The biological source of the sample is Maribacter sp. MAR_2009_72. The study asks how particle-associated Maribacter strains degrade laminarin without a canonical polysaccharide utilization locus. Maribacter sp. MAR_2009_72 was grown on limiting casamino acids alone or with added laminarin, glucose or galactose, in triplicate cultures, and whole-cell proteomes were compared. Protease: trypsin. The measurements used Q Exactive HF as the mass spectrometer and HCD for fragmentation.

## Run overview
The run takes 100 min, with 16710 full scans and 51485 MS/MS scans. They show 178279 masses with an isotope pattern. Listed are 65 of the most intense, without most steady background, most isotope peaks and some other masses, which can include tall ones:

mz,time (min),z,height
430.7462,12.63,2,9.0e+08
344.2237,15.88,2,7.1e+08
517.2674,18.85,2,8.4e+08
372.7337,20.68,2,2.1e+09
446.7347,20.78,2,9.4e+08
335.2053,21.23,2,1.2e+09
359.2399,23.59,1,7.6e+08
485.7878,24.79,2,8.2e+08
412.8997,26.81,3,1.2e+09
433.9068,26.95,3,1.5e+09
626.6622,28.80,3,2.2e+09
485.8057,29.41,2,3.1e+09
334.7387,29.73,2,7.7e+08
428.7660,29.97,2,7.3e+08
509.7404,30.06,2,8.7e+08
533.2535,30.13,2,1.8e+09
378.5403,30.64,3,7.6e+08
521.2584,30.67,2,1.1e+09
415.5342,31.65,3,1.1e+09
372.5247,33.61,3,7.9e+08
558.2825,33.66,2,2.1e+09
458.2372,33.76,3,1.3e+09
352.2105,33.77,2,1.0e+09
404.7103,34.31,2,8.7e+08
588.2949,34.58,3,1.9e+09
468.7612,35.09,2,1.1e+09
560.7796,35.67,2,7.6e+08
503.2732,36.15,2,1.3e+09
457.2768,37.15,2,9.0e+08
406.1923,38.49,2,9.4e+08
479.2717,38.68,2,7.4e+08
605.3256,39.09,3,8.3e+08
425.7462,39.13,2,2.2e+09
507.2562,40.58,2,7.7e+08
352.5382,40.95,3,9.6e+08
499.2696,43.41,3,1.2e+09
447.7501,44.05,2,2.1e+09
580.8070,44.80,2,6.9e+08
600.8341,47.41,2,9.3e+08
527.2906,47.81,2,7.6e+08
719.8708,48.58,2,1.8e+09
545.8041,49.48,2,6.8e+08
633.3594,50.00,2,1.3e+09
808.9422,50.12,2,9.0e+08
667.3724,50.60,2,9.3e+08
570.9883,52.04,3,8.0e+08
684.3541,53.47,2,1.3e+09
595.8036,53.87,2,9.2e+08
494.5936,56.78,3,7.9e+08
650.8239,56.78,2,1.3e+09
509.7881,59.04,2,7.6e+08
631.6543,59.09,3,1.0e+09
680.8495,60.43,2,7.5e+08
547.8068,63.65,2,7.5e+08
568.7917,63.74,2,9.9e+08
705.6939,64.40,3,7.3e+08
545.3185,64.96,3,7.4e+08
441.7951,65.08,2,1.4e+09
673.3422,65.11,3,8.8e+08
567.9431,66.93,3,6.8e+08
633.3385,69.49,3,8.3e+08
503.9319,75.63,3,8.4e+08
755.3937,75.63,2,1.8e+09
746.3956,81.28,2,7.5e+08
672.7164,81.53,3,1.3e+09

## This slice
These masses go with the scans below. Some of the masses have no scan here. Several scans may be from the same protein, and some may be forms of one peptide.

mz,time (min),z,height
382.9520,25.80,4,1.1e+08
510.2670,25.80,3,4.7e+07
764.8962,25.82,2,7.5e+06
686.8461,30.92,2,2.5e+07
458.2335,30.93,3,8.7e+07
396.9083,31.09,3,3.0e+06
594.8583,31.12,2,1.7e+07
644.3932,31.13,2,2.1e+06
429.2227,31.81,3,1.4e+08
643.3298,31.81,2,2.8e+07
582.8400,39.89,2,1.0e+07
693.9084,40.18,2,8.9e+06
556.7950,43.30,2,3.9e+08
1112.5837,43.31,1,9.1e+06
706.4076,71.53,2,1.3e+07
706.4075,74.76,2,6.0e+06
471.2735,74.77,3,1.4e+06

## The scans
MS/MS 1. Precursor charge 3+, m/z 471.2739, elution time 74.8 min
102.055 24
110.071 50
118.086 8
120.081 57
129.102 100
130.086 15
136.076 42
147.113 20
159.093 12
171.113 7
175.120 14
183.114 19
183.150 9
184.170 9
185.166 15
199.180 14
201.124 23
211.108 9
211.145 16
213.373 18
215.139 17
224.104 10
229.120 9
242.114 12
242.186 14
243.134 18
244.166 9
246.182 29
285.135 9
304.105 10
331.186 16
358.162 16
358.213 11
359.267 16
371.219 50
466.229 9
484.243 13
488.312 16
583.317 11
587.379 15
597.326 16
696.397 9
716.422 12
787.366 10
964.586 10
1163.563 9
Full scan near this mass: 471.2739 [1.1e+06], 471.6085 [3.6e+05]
Fragment annotation:
m/z 118.086: y1 +V
m/z 246.182: y2 +K
m/z 359.267: y3 +I
m/z 488.312: y4 +E
m/z 587.379: y5 +V
m/z 716.422: y6 +E
m/z 243.134: b2 +LE
m/z 597.326: b6
m/z 696.397: b7 +V
m/z 215.139: a2
m/z 102.055: Imm-E
Sequences that fit:
  LELPSGVEVEIKV: 99%
Protein: Small ribosomal subunit protein uS10 (rpsJ, A0A1H4N9Q5, Maribacter dokdonensis)

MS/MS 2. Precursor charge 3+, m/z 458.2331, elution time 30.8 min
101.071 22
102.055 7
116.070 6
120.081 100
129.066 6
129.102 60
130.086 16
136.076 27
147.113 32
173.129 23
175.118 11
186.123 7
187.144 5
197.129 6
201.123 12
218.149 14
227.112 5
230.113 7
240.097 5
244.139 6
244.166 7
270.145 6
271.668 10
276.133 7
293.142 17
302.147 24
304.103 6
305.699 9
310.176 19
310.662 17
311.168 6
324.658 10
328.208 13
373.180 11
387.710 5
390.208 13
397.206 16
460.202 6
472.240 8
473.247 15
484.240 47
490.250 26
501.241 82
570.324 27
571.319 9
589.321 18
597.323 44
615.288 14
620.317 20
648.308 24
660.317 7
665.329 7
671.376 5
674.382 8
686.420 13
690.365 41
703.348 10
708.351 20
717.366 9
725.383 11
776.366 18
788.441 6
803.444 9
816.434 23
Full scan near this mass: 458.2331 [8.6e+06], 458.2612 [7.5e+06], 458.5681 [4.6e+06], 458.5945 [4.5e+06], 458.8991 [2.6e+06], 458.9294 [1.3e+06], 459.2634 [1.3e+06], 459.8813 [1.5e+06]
Fragment annotation:
m/z 147.113: y1 +K
m/z 310.176: y2 +Y
m/z 397.206: y3 +S
m/z 484.240: y4 +S
m/z 597.323: y5 +L
m/z 725.383: y6 +Q
m/z 244.139: b2 +SR
m/z 373.180: b3 +E
m/z 501.241: b4 +Q
m/z 648.308: b5 +F
m/z 324.658: b5(2+)
m/z 776.366: b6 +Q
m/z 129.102: y1-H2O
m/z 130.086: y1-NH3
m/z 708.351: y6-NH3
m/z 227.112: b2-NH3
m/z 473.247: a4
m/z 620.317: a5
m/z 173.129: internal LS-CO
m/z 201.123: internal LS
m/z 276.133: internal QF
m/z 101.071: Imm-Q
m/z 102.055: Imm-E
m/z 120.081: Imm-F
m/z 136.076: Imm-Y
Sequences that fit:
  SREQFQLSSYK: 99%
Protein: Small ribosomal subunit protein uS10 (rpsJ, A0A1H4N9Q5, Maribacter dokdonensis)

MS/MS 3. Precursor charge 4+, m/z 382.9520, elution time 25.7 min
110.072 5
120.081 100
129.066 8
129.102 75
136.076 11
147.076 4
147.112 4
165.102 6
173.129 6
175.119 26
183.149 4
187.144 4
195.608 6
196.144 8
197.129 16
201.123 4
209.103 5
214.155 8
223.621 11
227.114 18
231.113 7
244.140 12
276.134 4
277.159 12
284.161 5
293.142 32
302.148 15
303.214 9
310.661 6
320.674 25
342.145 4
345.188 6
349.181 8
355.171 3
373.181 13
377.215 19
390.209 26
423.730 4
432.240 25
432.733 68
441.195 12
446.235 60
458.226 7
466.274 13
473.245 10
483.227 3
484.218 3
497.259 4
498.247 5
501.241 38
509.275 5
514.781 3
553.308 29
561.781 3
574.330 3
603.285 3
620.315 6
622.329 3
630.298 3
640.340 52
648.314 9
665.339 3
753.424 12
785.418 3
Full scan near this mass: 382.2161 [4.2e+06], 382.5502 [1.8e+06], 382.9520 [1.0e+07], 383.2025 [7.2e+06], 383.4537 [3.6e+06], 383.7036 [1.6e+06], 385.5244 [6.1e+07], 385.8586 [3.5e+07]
Against scan 2, the neutral mass is about 156.10 Da heavier. Shared peaks include scan 2's b2, b3, b4 and b5. Shifted by that mass: that scan's y1 to 303.214 (y2 here), y2 to 466.274 (y3 here), y3 to 553.308 (y4 here), y4 to 640.340 (y5 here), y5 to 753.424 (y6 here).
Fragment annotation:
m/z 175.119: y1 +R
m/z 303.214: y2 +K
m/z 466.274: y3 +Y
m/z 553.308: y4 +S
m/z 277.159: y4(2+)
m/z 640.340: y5 +S
m/z 320.674: y5(2+)
m/z 753.424: y6 +L
m/z 377.215: y6(2+)
m/z 514.781: y8(2+) +FQ
m/z 244.140: b2 +SR
m/z 373.181: b3 +E
m/z 501.241: b4 +Q
m/z 648.314: b5 +F
m/z 622.329: y5-H2O
m/z 432.240: y7-H2O(2+)
m/z 432.733: y7-NH3(2+)
m/z 227.114: b2-NH3
m/z 355.171: b3-H2O
m/z 483.227: b4-H2O
m/z 484.218: b4-NH3
m/z 630.298: b5-H2O
m/z 345.188: a3
m/z 473.245: a4
m/z 620.315: a5
m/z 173.129: internal LS-CO
m/z 201.123: internal LS
m/z 276.134: internal QF
m/z 120.081: Imm-F
m/z 136.076: Imm-Y
Sequences that fit:
  SREQFQLSSYKR: 99%
Protein: Small ribosomal subunit protein uS10 (rpsJ, A0A1H4N9Q5, Maribacter dokdonensis)

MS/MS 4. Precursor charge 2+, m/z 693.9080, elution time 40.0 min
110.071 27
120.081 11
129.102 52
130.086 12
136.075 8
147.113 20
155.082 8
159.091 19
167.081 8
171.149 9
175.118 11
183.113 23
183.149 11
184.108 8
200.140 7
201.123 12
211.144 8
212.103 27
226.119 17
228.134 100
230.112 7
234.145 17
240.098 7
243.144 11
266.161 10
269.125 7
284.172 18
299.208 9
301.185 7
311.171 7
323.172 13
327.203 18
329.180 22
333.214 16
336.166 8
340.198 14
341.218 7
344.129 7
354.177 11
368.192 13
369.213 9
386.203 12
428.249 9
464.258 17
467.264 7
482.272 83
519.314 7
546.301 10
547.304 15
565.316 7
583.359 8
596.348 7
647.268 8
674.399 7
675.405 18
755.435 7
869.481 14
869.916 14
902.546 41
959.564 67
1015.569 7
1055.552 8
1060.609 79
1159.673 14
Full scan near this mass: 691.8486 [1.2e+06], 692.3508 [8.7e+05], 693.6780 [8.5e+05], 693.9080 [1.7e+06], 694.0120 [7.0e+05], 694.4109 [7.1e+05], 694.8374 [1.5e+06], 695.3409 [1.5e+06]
Fragment annotation:
m/z 147.113: y1 +K
m/z 284.172: y2 +H
m/z 482.272: y4 +PT
m/z 902.546: y8
m/z 959.564: y9 +G
m/z 1060.609: y10 +T
m/z 1159.673: y11 +V
m/z 228.134: b3 +GAV
m/z 327.203: b4 +V
m/z 428.249: b5 +T
m/z 129.102: y1-H2O
m/z 130.086: y1-NH3
m/z 266.161: y2-H2O
m/z 368.192: y3-NH3
m/z 464.258: y4-H2O
m/z 674.399: y6-H2O
m/z 467.264: b6-H2O
m/z 200.140: a3
m/z 299.208: a4
m/z 155.082: internal GP
m/z 183.113: internal VT-H2O
m/z 183.149: internal PI-CO
m/z 201.123: internal VT
m/z 211.144: internal PI
m/z 336.166: internal PTH
m/z 369.213: internal TGPI
m/z 546.301: internal PLPTH
m/z 110.071: Imm-H
Sequences that fit:
  GAVVTGPIPLPTHK: 99%
Protein: Small ribosomal subunit protein uS10 (rpsJ, A0A1H4N9Q5, Maribacter dokdonensis)

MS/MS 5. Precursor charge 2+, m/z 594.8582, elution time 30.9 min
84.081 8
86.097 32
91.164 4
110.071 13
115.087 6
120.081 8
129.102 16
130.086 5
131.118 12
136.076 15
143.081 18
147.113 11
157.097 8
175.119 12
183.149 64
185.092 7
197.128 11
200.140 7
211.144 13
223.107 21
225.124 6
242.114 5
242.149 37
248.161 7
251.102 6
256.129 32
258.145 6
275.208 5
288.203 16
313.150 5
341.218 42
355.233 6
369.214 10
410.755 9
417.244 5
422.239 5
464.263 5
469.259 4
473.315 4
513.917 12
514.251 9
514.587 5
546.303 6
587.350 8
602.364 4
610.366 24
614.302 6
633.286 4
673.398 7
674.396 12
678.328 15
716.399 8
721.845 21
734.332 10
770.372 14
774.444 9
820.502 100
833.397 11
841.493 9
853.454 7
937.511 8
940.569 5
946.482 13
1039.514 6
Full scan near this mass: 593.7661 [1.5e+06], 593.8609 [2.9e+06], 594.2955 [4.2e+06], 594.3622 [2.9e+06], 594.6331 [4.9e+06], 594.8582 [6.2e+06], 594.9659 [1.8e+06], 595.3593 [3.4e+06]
Fragment annotation:
m/z 147.113: y1 +K
m/z 275.208: y2 +K
m/z 610.366: y5 +PTH
m/z 820.502: y7 +PL
m/z 410.755: y7(2+)
m/z 256.129: b3 +TGP
m/z 369.214: b4 +I
m/z 129.102: y1-H2O
m/z 130.086: y1-NH3
m/z 341.218: a4
m/z 464.263: internal PTHK
m/z 546.303: internal PLPTH
m/z 674.396: internal PLPTHK
m/z 84.081: Imm-K-NH3
m/z 86.097: Imm-L/I
m/z 110.071: Imm-H
Sequences that fit:
  TGPIPLPTHKK: 99%
Protein: Small ribosomal subunit protein uS10 (rpsJ, A0A1H4N9Q5, Maribacter dokdonensis)

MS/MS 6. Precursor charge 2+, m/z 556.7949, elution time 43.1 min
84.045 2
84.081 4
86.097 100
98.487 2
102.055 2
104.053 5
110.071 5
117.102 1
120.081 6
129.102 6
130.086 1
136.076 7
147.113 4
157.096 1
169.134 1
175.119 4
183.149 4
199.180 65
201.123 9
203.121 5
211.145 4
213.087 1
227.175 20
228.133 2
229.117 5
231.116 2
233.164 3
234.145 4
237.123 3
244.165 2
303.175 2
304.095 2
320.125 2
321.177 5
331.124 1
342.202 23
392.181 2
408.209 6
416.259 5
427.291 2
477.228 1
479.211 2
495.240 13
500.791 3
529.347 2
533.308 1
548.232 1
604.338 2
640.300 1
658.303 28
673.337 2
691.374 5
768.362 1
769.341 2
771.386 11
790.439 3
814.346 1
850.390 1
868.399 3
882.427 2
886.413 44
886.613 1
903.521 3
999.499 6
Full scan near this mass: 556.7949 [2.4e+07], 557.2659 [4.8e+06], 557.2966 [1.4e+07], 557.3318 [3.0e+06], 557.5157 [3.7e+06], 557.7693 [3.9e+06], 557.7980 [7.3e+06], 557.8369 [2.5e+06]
Fragment annotation:
m/z 147.113: y1 +K
m/z 234.145: y2 +S
m/z 321.177: y3 +S
m/z 408.209: y4 +S
m/z 495.240: y5 +S
m/z 658.303: y6 +Y
m/z 771.386: y7 +I
m/z 886.413: y8 +D
m/z 999.499: y9 +L
m/z 227.175: b2 +LL
m/z 342.202: b3 +D
m/z 129.102: y1-H2O
m/z 130.086: y1-NH3
m/z 477.228: y5-H2O
m/z 868.399: y8-H2O
m/z 199.180: a2
m/z 201.123: internal LD-CO
m/z 229.117: internal LD
m/z 392.181: internal DIY
m/z 479.211: internal DIYS
m/z 84.081: Imm-K-NH3
m/z 86.097: Imm-L/I
m/z 136.076: Imm-Y
Sequences that fit:
  LLDIYSSSSK: 99%
Protein: Small ribosomal subunit protein uS10 (rpsJ, A0A1H4N9Q5, Maribacter dokdonensis)

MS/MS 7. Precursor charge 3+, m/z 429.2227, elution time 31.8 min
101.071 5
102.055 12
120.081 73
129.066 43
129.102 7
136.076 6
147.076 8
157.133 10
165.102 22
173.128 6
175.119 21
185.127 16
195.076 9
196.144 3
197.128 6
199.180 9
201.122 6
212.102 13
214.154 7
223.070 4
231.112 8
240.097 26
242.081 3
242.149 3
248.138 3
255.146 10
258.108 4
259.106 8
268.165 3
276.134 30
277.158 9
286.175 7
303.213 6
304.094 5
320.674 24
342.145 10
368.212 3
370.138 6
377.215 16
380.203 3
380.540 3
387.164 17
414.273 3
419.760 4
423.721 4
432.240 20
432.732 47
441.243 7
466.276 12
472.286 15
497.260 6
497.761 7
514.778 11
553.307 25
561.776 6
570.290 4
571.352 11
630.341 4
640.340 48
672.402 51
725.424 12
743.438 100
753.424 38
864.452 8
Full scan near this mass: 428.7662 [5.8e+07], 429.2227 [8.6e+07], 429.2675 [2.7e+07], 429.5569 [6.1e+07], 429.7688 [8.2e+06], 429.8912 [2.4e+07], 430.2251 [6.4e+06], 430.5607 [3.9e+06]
Compared with scan 3, the neutral mass is about 243.13 Da lighter. Recurring here: that scan's y3, y4, y4(2+), y5, y5(2+), y6, y6(2+) and y8(2+). Moved by the same mass: scan 3's b4 to 258.108 (b2 here).
Fragment annotation:
m/z 175.119: y1 +R
m/z 303.213: y2 +K
m/z 466.276: y3 +Y
m/z 553.307: y4 +S
m/z 277.158: y4(2+)
m/z 640.340: y5 +S
m/z 320.674: y5(2+)
m/z 753.424: y6 +L
m/z 377.215: y6(2+)
m/z 441.243: y7(2+) +Q
m/z 514.778: y8(2+) +F
m/z 258.108: b2 +EQ
m/z 368.212: y6-H2O(2+)
m/z 864.452: y7-NH3
m/z 432.240: y7-H2O(2+)
m/z 432.732: y7-NH3(2+)
m/z 570.290: y9-NH3(2+)
m/z 240.097: b2-H2O
m/z 387.164: b3-H2O
m/z 102.055: a1
m/z 173.128: internal LS-CO
m/z 201.122: internal LS
m/z 214.154: internal QL-CO
m/z 242.149: internal QL
m/z 248.138: internal QF-CO
m/z 276.134: internal QF
m/z 101.071: Imm-Q
m/z 120.081: Imm-F
m/z 136.076: Imm-Y
Sequences that fit:
  EQFQLSSYKR: 99%
Protein: Small ribosomal subunit protein uS10 (rpsJ, A0A1H4N9Q5, Maribacter dokdonensis)

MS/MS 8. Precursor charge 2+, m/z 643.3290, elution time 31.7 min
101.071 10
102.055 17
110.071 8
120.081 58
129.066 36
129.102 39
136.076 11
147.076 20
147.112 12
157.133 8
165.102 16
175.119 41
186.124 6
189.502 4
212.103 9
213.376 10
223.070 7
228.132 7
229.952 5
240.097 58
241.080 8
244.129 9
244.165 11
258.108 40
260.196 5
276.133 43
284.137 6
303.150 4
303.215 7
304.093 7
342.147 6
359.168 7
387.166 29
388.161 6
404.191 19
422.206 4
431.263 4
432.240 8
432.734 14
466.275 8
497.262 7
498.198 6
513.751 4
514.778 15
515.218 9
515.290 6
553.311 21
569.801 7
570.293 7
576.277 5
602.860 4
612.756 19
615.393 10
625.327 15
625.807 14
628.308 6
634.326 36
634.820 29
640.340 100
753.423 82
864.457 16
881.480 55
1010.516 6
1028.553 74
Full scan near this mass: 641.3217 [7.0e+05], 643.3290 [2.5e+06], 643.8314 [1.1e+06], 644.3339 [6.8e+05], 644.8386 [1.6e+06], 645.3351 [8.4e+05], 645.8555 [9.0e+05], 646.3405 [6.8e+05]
The same neutral mass as scan 7, at another charge and at about the same time. The peaks in common include that scan's b2, y1, y2, y3, y4, y5, y6 and y8(2+).
Fragment annotation:
m/z 175.119: y1 +R
m/z 303.215: y2 +K
m/z 466.275: y3 +Y
m/z 553.311: y4 +S
m/z 640.340: y5 +S
m/z 753.423: y6 +L
m/z 881.480: y7 +Q
m/z 1028.553: y8 +F
m/z 514.778: y8(2+)
m/z 258.108: b2 +EQ
m/z 864.457: y7-NH3
m/z 432.240: y7-H2O(2+)
m/z 432.734: y7-NH3(2+)
m/z 569.801: y9-H2O(2+)
m/z 570.293: y9-NH3(2+)
m/z 240.097: b2-H2O
m/z 241.080: b2-NH3
m/z 387.166: b3-H2O
m/z 515.218: b4-H2O
m/z 628.308: b5-H2O
m/z 102.055: a1
m/z 634.326: parent-H2O(2+)
m/z 634.820: parent-NH3(2+)
m/z 276.133: internal QF
m/z 404.191: internal QFQ
m/z 101.071: Imm-Q
m/z 120.081: Imm-F
m/z 136.076: Imm-Y
Sequences that fit:
  EQFQLSSYKR: 99%
Protein: Small ribosomal subunit protein uS10 (rpsJ, A0A1H4N9Q5, Maribacter dokdonensis)

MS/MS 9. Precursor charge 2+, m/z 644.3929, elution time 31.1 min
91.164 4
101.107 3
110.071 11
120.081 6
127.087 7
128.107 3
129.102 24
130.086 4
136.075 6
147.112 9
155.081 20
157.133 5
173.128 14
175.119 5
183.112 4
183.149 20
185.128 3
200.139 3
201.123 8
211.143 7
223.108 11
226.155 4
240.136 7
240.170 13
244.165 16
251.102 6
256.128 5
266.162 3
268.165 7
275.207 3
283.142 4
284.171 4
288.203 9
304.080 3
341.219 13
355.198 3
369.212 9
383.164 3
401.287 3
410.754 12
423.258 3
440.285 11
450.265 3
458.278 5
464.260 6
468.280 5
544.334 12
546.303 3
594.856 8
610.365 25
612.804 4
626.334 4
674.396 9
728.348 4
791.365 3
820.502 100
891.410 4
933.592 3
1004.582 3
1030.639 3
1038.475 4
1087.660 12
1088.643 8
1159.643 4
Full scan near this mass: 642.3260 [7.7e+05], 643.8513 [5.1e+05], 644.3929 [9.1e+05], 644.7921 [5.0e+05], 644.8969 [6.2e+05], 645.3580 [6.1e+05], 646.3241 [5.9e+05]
Against scan 5, the neutral mass is about 99.07 Da heavier. The two peak together, so the shorter may have broken off the longer in the ion source. The peaks in common include that scan's y1, y2, y5, y7 and y7(2+). Shifted by that mass: scan 5's b3 to 355.198 (b4 here), b4 to 468.280 (b5 here).
Fragment annotation:
m/z 147.112: y1 +K
m/z 275.207: y2 +K
m/z 610.365: y5 +PTH
m/z 820.502: y7 +PL
m/z 410.754: y7(2+)
m/z 933.592: y8 +I
m/z 1030.639: y9 +P
m/z 1087.660: y10 +G
m/z 544.334: y10(2+)
m/z 594.856: y11(2+) +T
m/z 201.123: b2 +VT
m/z 355.198: b4 +GP
m/z 468.280: b5 +I
m/z 129.102: y1-H2O
m/z 130.086: y1-NH3
m/z 183.112: b2-H2O
m/z 240.136: b3-H2O
m/z 173.128: a2
m/z 440.285: a5
m/z 127.087: internal GP-CO
m/z 155.081: internal GP
m/z 183.149: internal PI-CO
m/z 211.143: internal PI
m/z 256.128: internal TGP
m/z 266.162: internal HK
m/z 268.165: internal GPI
m/z 369.212: internal TGPI
m/z 464.260: internal PTHK
m/z 546.303: internal PLPTH
m/z 674.396: internal PLPTHK
m/z 101.107: Imm-K
m/z 110.071: Imm-H
Sequences that fit:
  VTGPIPLPTHKK: 99%
Protein: Small ribosomal subunit protein uS10 (rpsJ, A0A1H4N9Q5, Maribacter dokdonensis)

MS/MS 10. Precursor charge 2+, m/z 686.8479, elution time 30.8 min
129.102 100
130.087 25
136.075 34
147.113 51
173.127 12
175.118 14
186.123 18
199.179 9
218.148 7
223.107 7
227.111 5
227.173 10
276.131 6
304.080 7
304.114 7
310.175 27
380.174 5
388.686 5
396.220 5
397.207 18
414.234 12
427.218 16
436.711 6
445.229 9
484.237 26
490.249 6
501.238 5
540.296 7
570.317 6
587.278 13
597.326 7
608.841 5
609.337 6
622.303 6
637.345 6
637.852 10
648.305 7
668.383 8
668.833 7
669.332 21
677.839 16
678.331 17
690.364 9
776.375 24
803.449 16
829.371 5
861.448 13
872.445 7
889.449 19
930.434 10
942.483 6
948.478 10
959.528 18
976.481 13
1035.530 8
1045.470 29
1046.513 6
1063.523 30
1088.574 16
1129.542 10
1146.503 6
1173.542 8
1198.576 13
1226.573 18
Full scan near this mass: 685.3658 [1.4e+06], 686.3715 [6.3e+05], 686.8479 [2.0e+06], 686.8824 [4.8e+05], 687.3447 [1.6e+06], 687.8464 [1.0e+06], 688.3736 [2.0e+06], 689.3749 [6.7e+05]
Same neutral mass as scan 2, in a different charge state and at about the same time. Recurring here: scan 2's b4, b5, b6, y1, y2, y3, y4 and y5.
Fragment annotation:
m/z 147.113: y1 +K
m/z 310.175: y2 +Y
m/z 397.207: y3 +S
m/z 484.237: y4 +S
m/z 597.326: y5 +L
m/z 872.445: y7 +FQ
m/z 1129.542: y9 +EQ
m/z 501.238: b4
m/z 648.305: b5 +F
m/z 776.375: b6 +Q
m/z 388.686: b6(2+)
m/z 889.449: b7 +L
m/z 445.229: b7(2+)
m/z 976.481: b8 +S
m/z 1063.523: b9 +S
m/z 1226.573: b10 +Y
m/z 129.102: y1-H2O
m/z 130.087: y1-NH3
m/z 380.174: y3-NH3
m/z 227.111: b2-NH3
m/z 436.711: b7-NH3(2+)
m/z 1198.576: a10
m/z 677.839: parent-H2O(2+)
m/z 678.331: parent-NH3(2+)
m/z 276.131: internal QF
m/z 136.075: Imm-Y
Sequences that fit:
  SREQFQLSSYK: 99%
Protein: Small ribosomal subunit protein uS10 (rpsJ, A0A1H4N9Q5, Maribacter dokdonensis)

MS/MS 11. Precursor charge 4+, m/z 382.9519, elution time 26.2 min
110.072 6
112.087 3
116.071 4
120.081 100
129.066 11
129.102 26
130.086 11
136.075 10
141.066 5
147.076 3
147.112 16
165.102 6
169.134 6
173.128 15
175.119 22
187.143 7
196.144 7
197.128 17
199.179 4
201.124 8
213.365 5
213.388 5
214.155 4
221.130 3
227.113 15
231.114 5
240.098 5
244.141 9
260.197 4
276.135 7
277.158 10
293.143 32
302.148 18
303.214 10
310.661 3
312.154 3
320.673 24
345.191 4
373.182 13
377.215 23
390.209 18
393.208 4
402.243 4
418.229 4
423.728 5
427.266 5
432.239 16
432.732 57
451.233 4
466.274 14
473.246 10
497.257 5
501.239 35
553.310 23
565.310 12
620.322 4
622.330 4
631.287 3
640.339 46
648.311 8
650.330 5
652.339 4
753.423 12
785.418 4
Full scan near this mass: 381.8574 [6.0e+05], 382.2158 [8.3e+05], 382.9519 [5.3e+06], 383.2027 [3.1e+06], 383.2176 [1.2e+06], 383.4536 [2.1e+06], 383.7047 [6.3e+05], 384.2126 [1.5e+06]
Same precursor as scan 3. Recurring here: that scan's y2, y3, y4, y4(2+), y5, y5(2+), y6 and y6(2+).
Fragment annotation:
m/z 175.119: y1 +R
m/z 303.214: y2 +K
m/z 466.274: y3 +Y
m/z 553.310: y4 +S
m/z 277.158: y4(2+)
m/z 640.339: y5 +S
m/z 320.673: y5(2+)
m/z 753.423: y6 +L
m/z 377.215: y6(2+)
m/z 244.141: b2 +SR
m/z 373.182: b3 +E
m/z 501.239: b4 +Q
m/z 648.311: b5 +F
m/z 622.330: y5-H2O
m/z 432.239: y7-H2O(2+)
m/z 432.732: y7-NH3(2+)
m/z 227.113: b2-NH3
m/z 631.287: b5-NH3
m/z 345.191: a3
m/z 473.246: a4
m/z 173.128: internal LS-CO
m/z 201.124: internal LS
m/z 276.135: internal QF
m/z 112.087: Imm-R-NH3
m/z 120.081: Imm-F
m/z 136.075: Imm-Y
Sequences that fit:
  SREQFQLSSYKR: 99%
Protein: Small ribosomal subunit protein uS10 (rpsJ, A0A1H4N9Q5, Maribacter dokdonensis)

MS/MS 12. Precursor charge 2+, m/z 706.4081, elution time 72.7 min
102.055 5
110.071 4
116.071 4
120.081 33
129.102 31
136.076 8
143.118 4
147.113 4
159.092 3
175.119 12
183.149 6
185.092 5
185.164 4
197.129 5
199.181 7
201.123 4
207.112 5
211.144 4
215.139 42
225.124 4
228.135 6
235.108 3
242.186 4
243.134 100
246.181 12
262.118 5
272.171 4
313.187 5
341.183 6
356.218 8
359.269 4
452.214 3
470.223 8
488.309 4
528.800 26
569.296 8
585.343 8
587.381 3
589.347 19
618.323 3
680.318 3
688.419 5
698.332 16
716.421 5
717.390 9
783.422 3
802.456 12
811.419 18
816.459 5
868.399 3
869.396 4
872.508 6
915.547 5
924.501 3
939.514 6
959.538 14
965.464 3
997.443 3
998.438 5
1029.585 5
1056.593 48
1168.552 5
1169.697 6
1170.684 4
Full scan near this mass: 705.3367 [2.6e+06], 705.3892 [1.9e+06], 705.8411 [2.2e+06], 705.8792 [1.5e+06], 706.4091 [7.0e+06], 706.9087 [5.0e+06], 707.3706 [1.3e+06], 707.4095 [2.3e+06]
Same neutral mass as scan 1, at another charge, but 2 min earlier. Recurring here: that scan's b2, y2, y3, y4, y5 and y6.
Fragment annotation:
m/z 246.181: y2 +KV
m/z 359.269: y3 +I
m/z 488.309: y4 +E
m/z 587.381: y5 +V
m/z 716.421: y6 +E
m/z 872.508: y8 +GV
m/z 959.538: y9 +S
m/z 1056.593: y10 +P
m/z 528.800: y10(2+)
m/z 585.343: y11(2+) +L
m/z 243.134: b2 +LE
m/z 356.218: b3 +L
m/z 924.501: b9
m/z 225.124: b2-H2O
m/z 215.139: a2
m/z 183.149: internal LP-CO
m/z 185.092: internal PS
m/z 211.144: internal LP
m/z 242.186: internal IK
m/z 341.183: internal PSGV
m/z 470.223: internal PSGVE
m/z 569.296: internal PSGVEV
m/z 102.055: Imm-E
Sequences that fit:
  LELPSGVEVEIKV: 99%
Protein: Small ribosomal subunit protein uS10 (rpsJ, A0A1H4N9Q5, Maribacter dokdonensis)

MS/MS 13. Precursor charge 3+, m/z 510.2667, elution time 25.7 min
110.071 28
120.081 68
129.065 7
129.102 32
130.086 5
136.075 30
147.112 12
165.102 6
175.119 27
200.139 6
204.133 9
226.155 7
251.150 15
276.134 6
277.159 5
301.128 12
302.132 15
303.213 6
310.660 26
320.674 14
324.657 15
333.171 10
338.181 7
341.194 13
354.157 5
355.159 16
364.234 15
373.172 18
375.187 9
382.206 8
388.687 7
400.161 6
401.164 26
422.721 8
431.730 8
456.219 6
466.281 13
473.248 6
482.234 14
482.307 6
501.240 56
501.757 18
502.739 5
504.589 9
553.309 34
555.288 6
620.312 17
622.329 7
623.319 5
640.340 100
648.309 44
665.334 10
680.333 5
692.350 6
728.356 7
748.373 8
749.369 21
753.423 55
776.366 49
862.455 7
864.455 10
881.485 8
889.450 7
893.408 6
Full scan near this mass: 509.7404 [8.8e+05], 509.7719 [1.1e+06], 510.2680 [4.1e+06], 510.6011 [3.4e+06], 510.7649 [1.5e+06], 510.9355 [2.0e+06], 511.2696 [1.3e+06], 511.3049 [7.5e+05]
The same neutral mass as scan 11, at another charge. The peaks in common include scan 11's y1, y2, y3, y4, y4(2+), y5, y5(2+) and y6.
Fragment annotation:
m/z 175.119: y1 +R
m/z 303.213: y2 +K
m/z 466.281: y3 +Y
m/z 553.309: y4 +S
m/z 277.159: y4(2+)
m/z 640.340: y5 +S
m/z 320.674: y5(2+)
m/z 753.423: y6 +L
m/z 881.485: y7 +Q
m/z 501.240: b4
m/z 648.309: b5 +F
m/z 324.657: b5(2+)
m/z 776.366: b6 +Q
m/z 388.687: b6(2+)
m/z 889.450: b7 +L
m/z 622.329: y5-H2O
m/z 623.319: y5-NH3
m/z 864.455: y7-NH3
m/z 473.248: a4
m/z 620.312: a5
m/z 748.373: a6
m/z 504.589: parent-NH3(3+)
m/z 276.134: internal QF
m/z 120.081: Imm-F
m/z 136.075: Imm-Y
Sequences that fit:
  SREQFQLSSYKR: 99%
Protein: Small ribosomal subunit protein uS10 (rpsJ, A0A1H4N9Q5, Maribacter dokdonensis)

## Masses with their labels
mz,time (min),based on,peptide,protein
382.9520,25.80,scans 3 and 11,SREQFQLSSYKR,rpsJ
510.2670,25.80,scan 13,SREQFQLSSYKR,rpsJ
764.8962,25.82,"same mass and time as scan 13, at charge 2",SREQFQLSSYKR,rpsJ
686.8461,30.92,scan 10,SREQFQLSSYK,rpsJ
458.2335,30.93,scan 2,SREQFQLSSYK,rpsJ
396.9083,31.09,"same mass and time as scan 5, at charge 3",TGPIPLPTHKK,rpsJ
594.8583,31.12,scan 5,TGPIPLPTHKK,rpsJ
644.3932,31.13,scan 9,VTGPIPLPTHKK,rpsJ
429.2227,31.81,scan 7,EQFQLSSYKR,rpsJ
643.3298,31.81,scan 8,EQFQLSSYKR,rpsJ
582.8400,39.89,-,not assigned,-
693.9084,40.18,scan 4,GAVVTGPIPLPTHK,rpsJ
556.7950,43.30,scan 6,LLDIYSSSSK,rpsJ
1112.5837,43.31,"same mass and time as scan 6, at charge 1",LLDIYSSSSK,rpsJ
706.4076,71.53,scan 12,LELPSGVEVEIKV,rpsJ
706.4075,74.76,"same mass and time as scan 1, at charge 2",LELPSGVEVEIKV,rpsJ
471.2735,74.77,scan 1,LELPSGVEVEIKV,rpsJ

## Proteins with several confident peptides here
- Scans 1, 2, 3, 4, 5, 6, 7, 8, 9, 10, 11, 12 and 13: 8 peptides of Small ribosomal subunit protein uS10 (rpsJ, A0A1H4N9Q5, Maribacter dokdonensis). These scans cover residues 32-46, 60-81 and 89-101 of its 101 residues.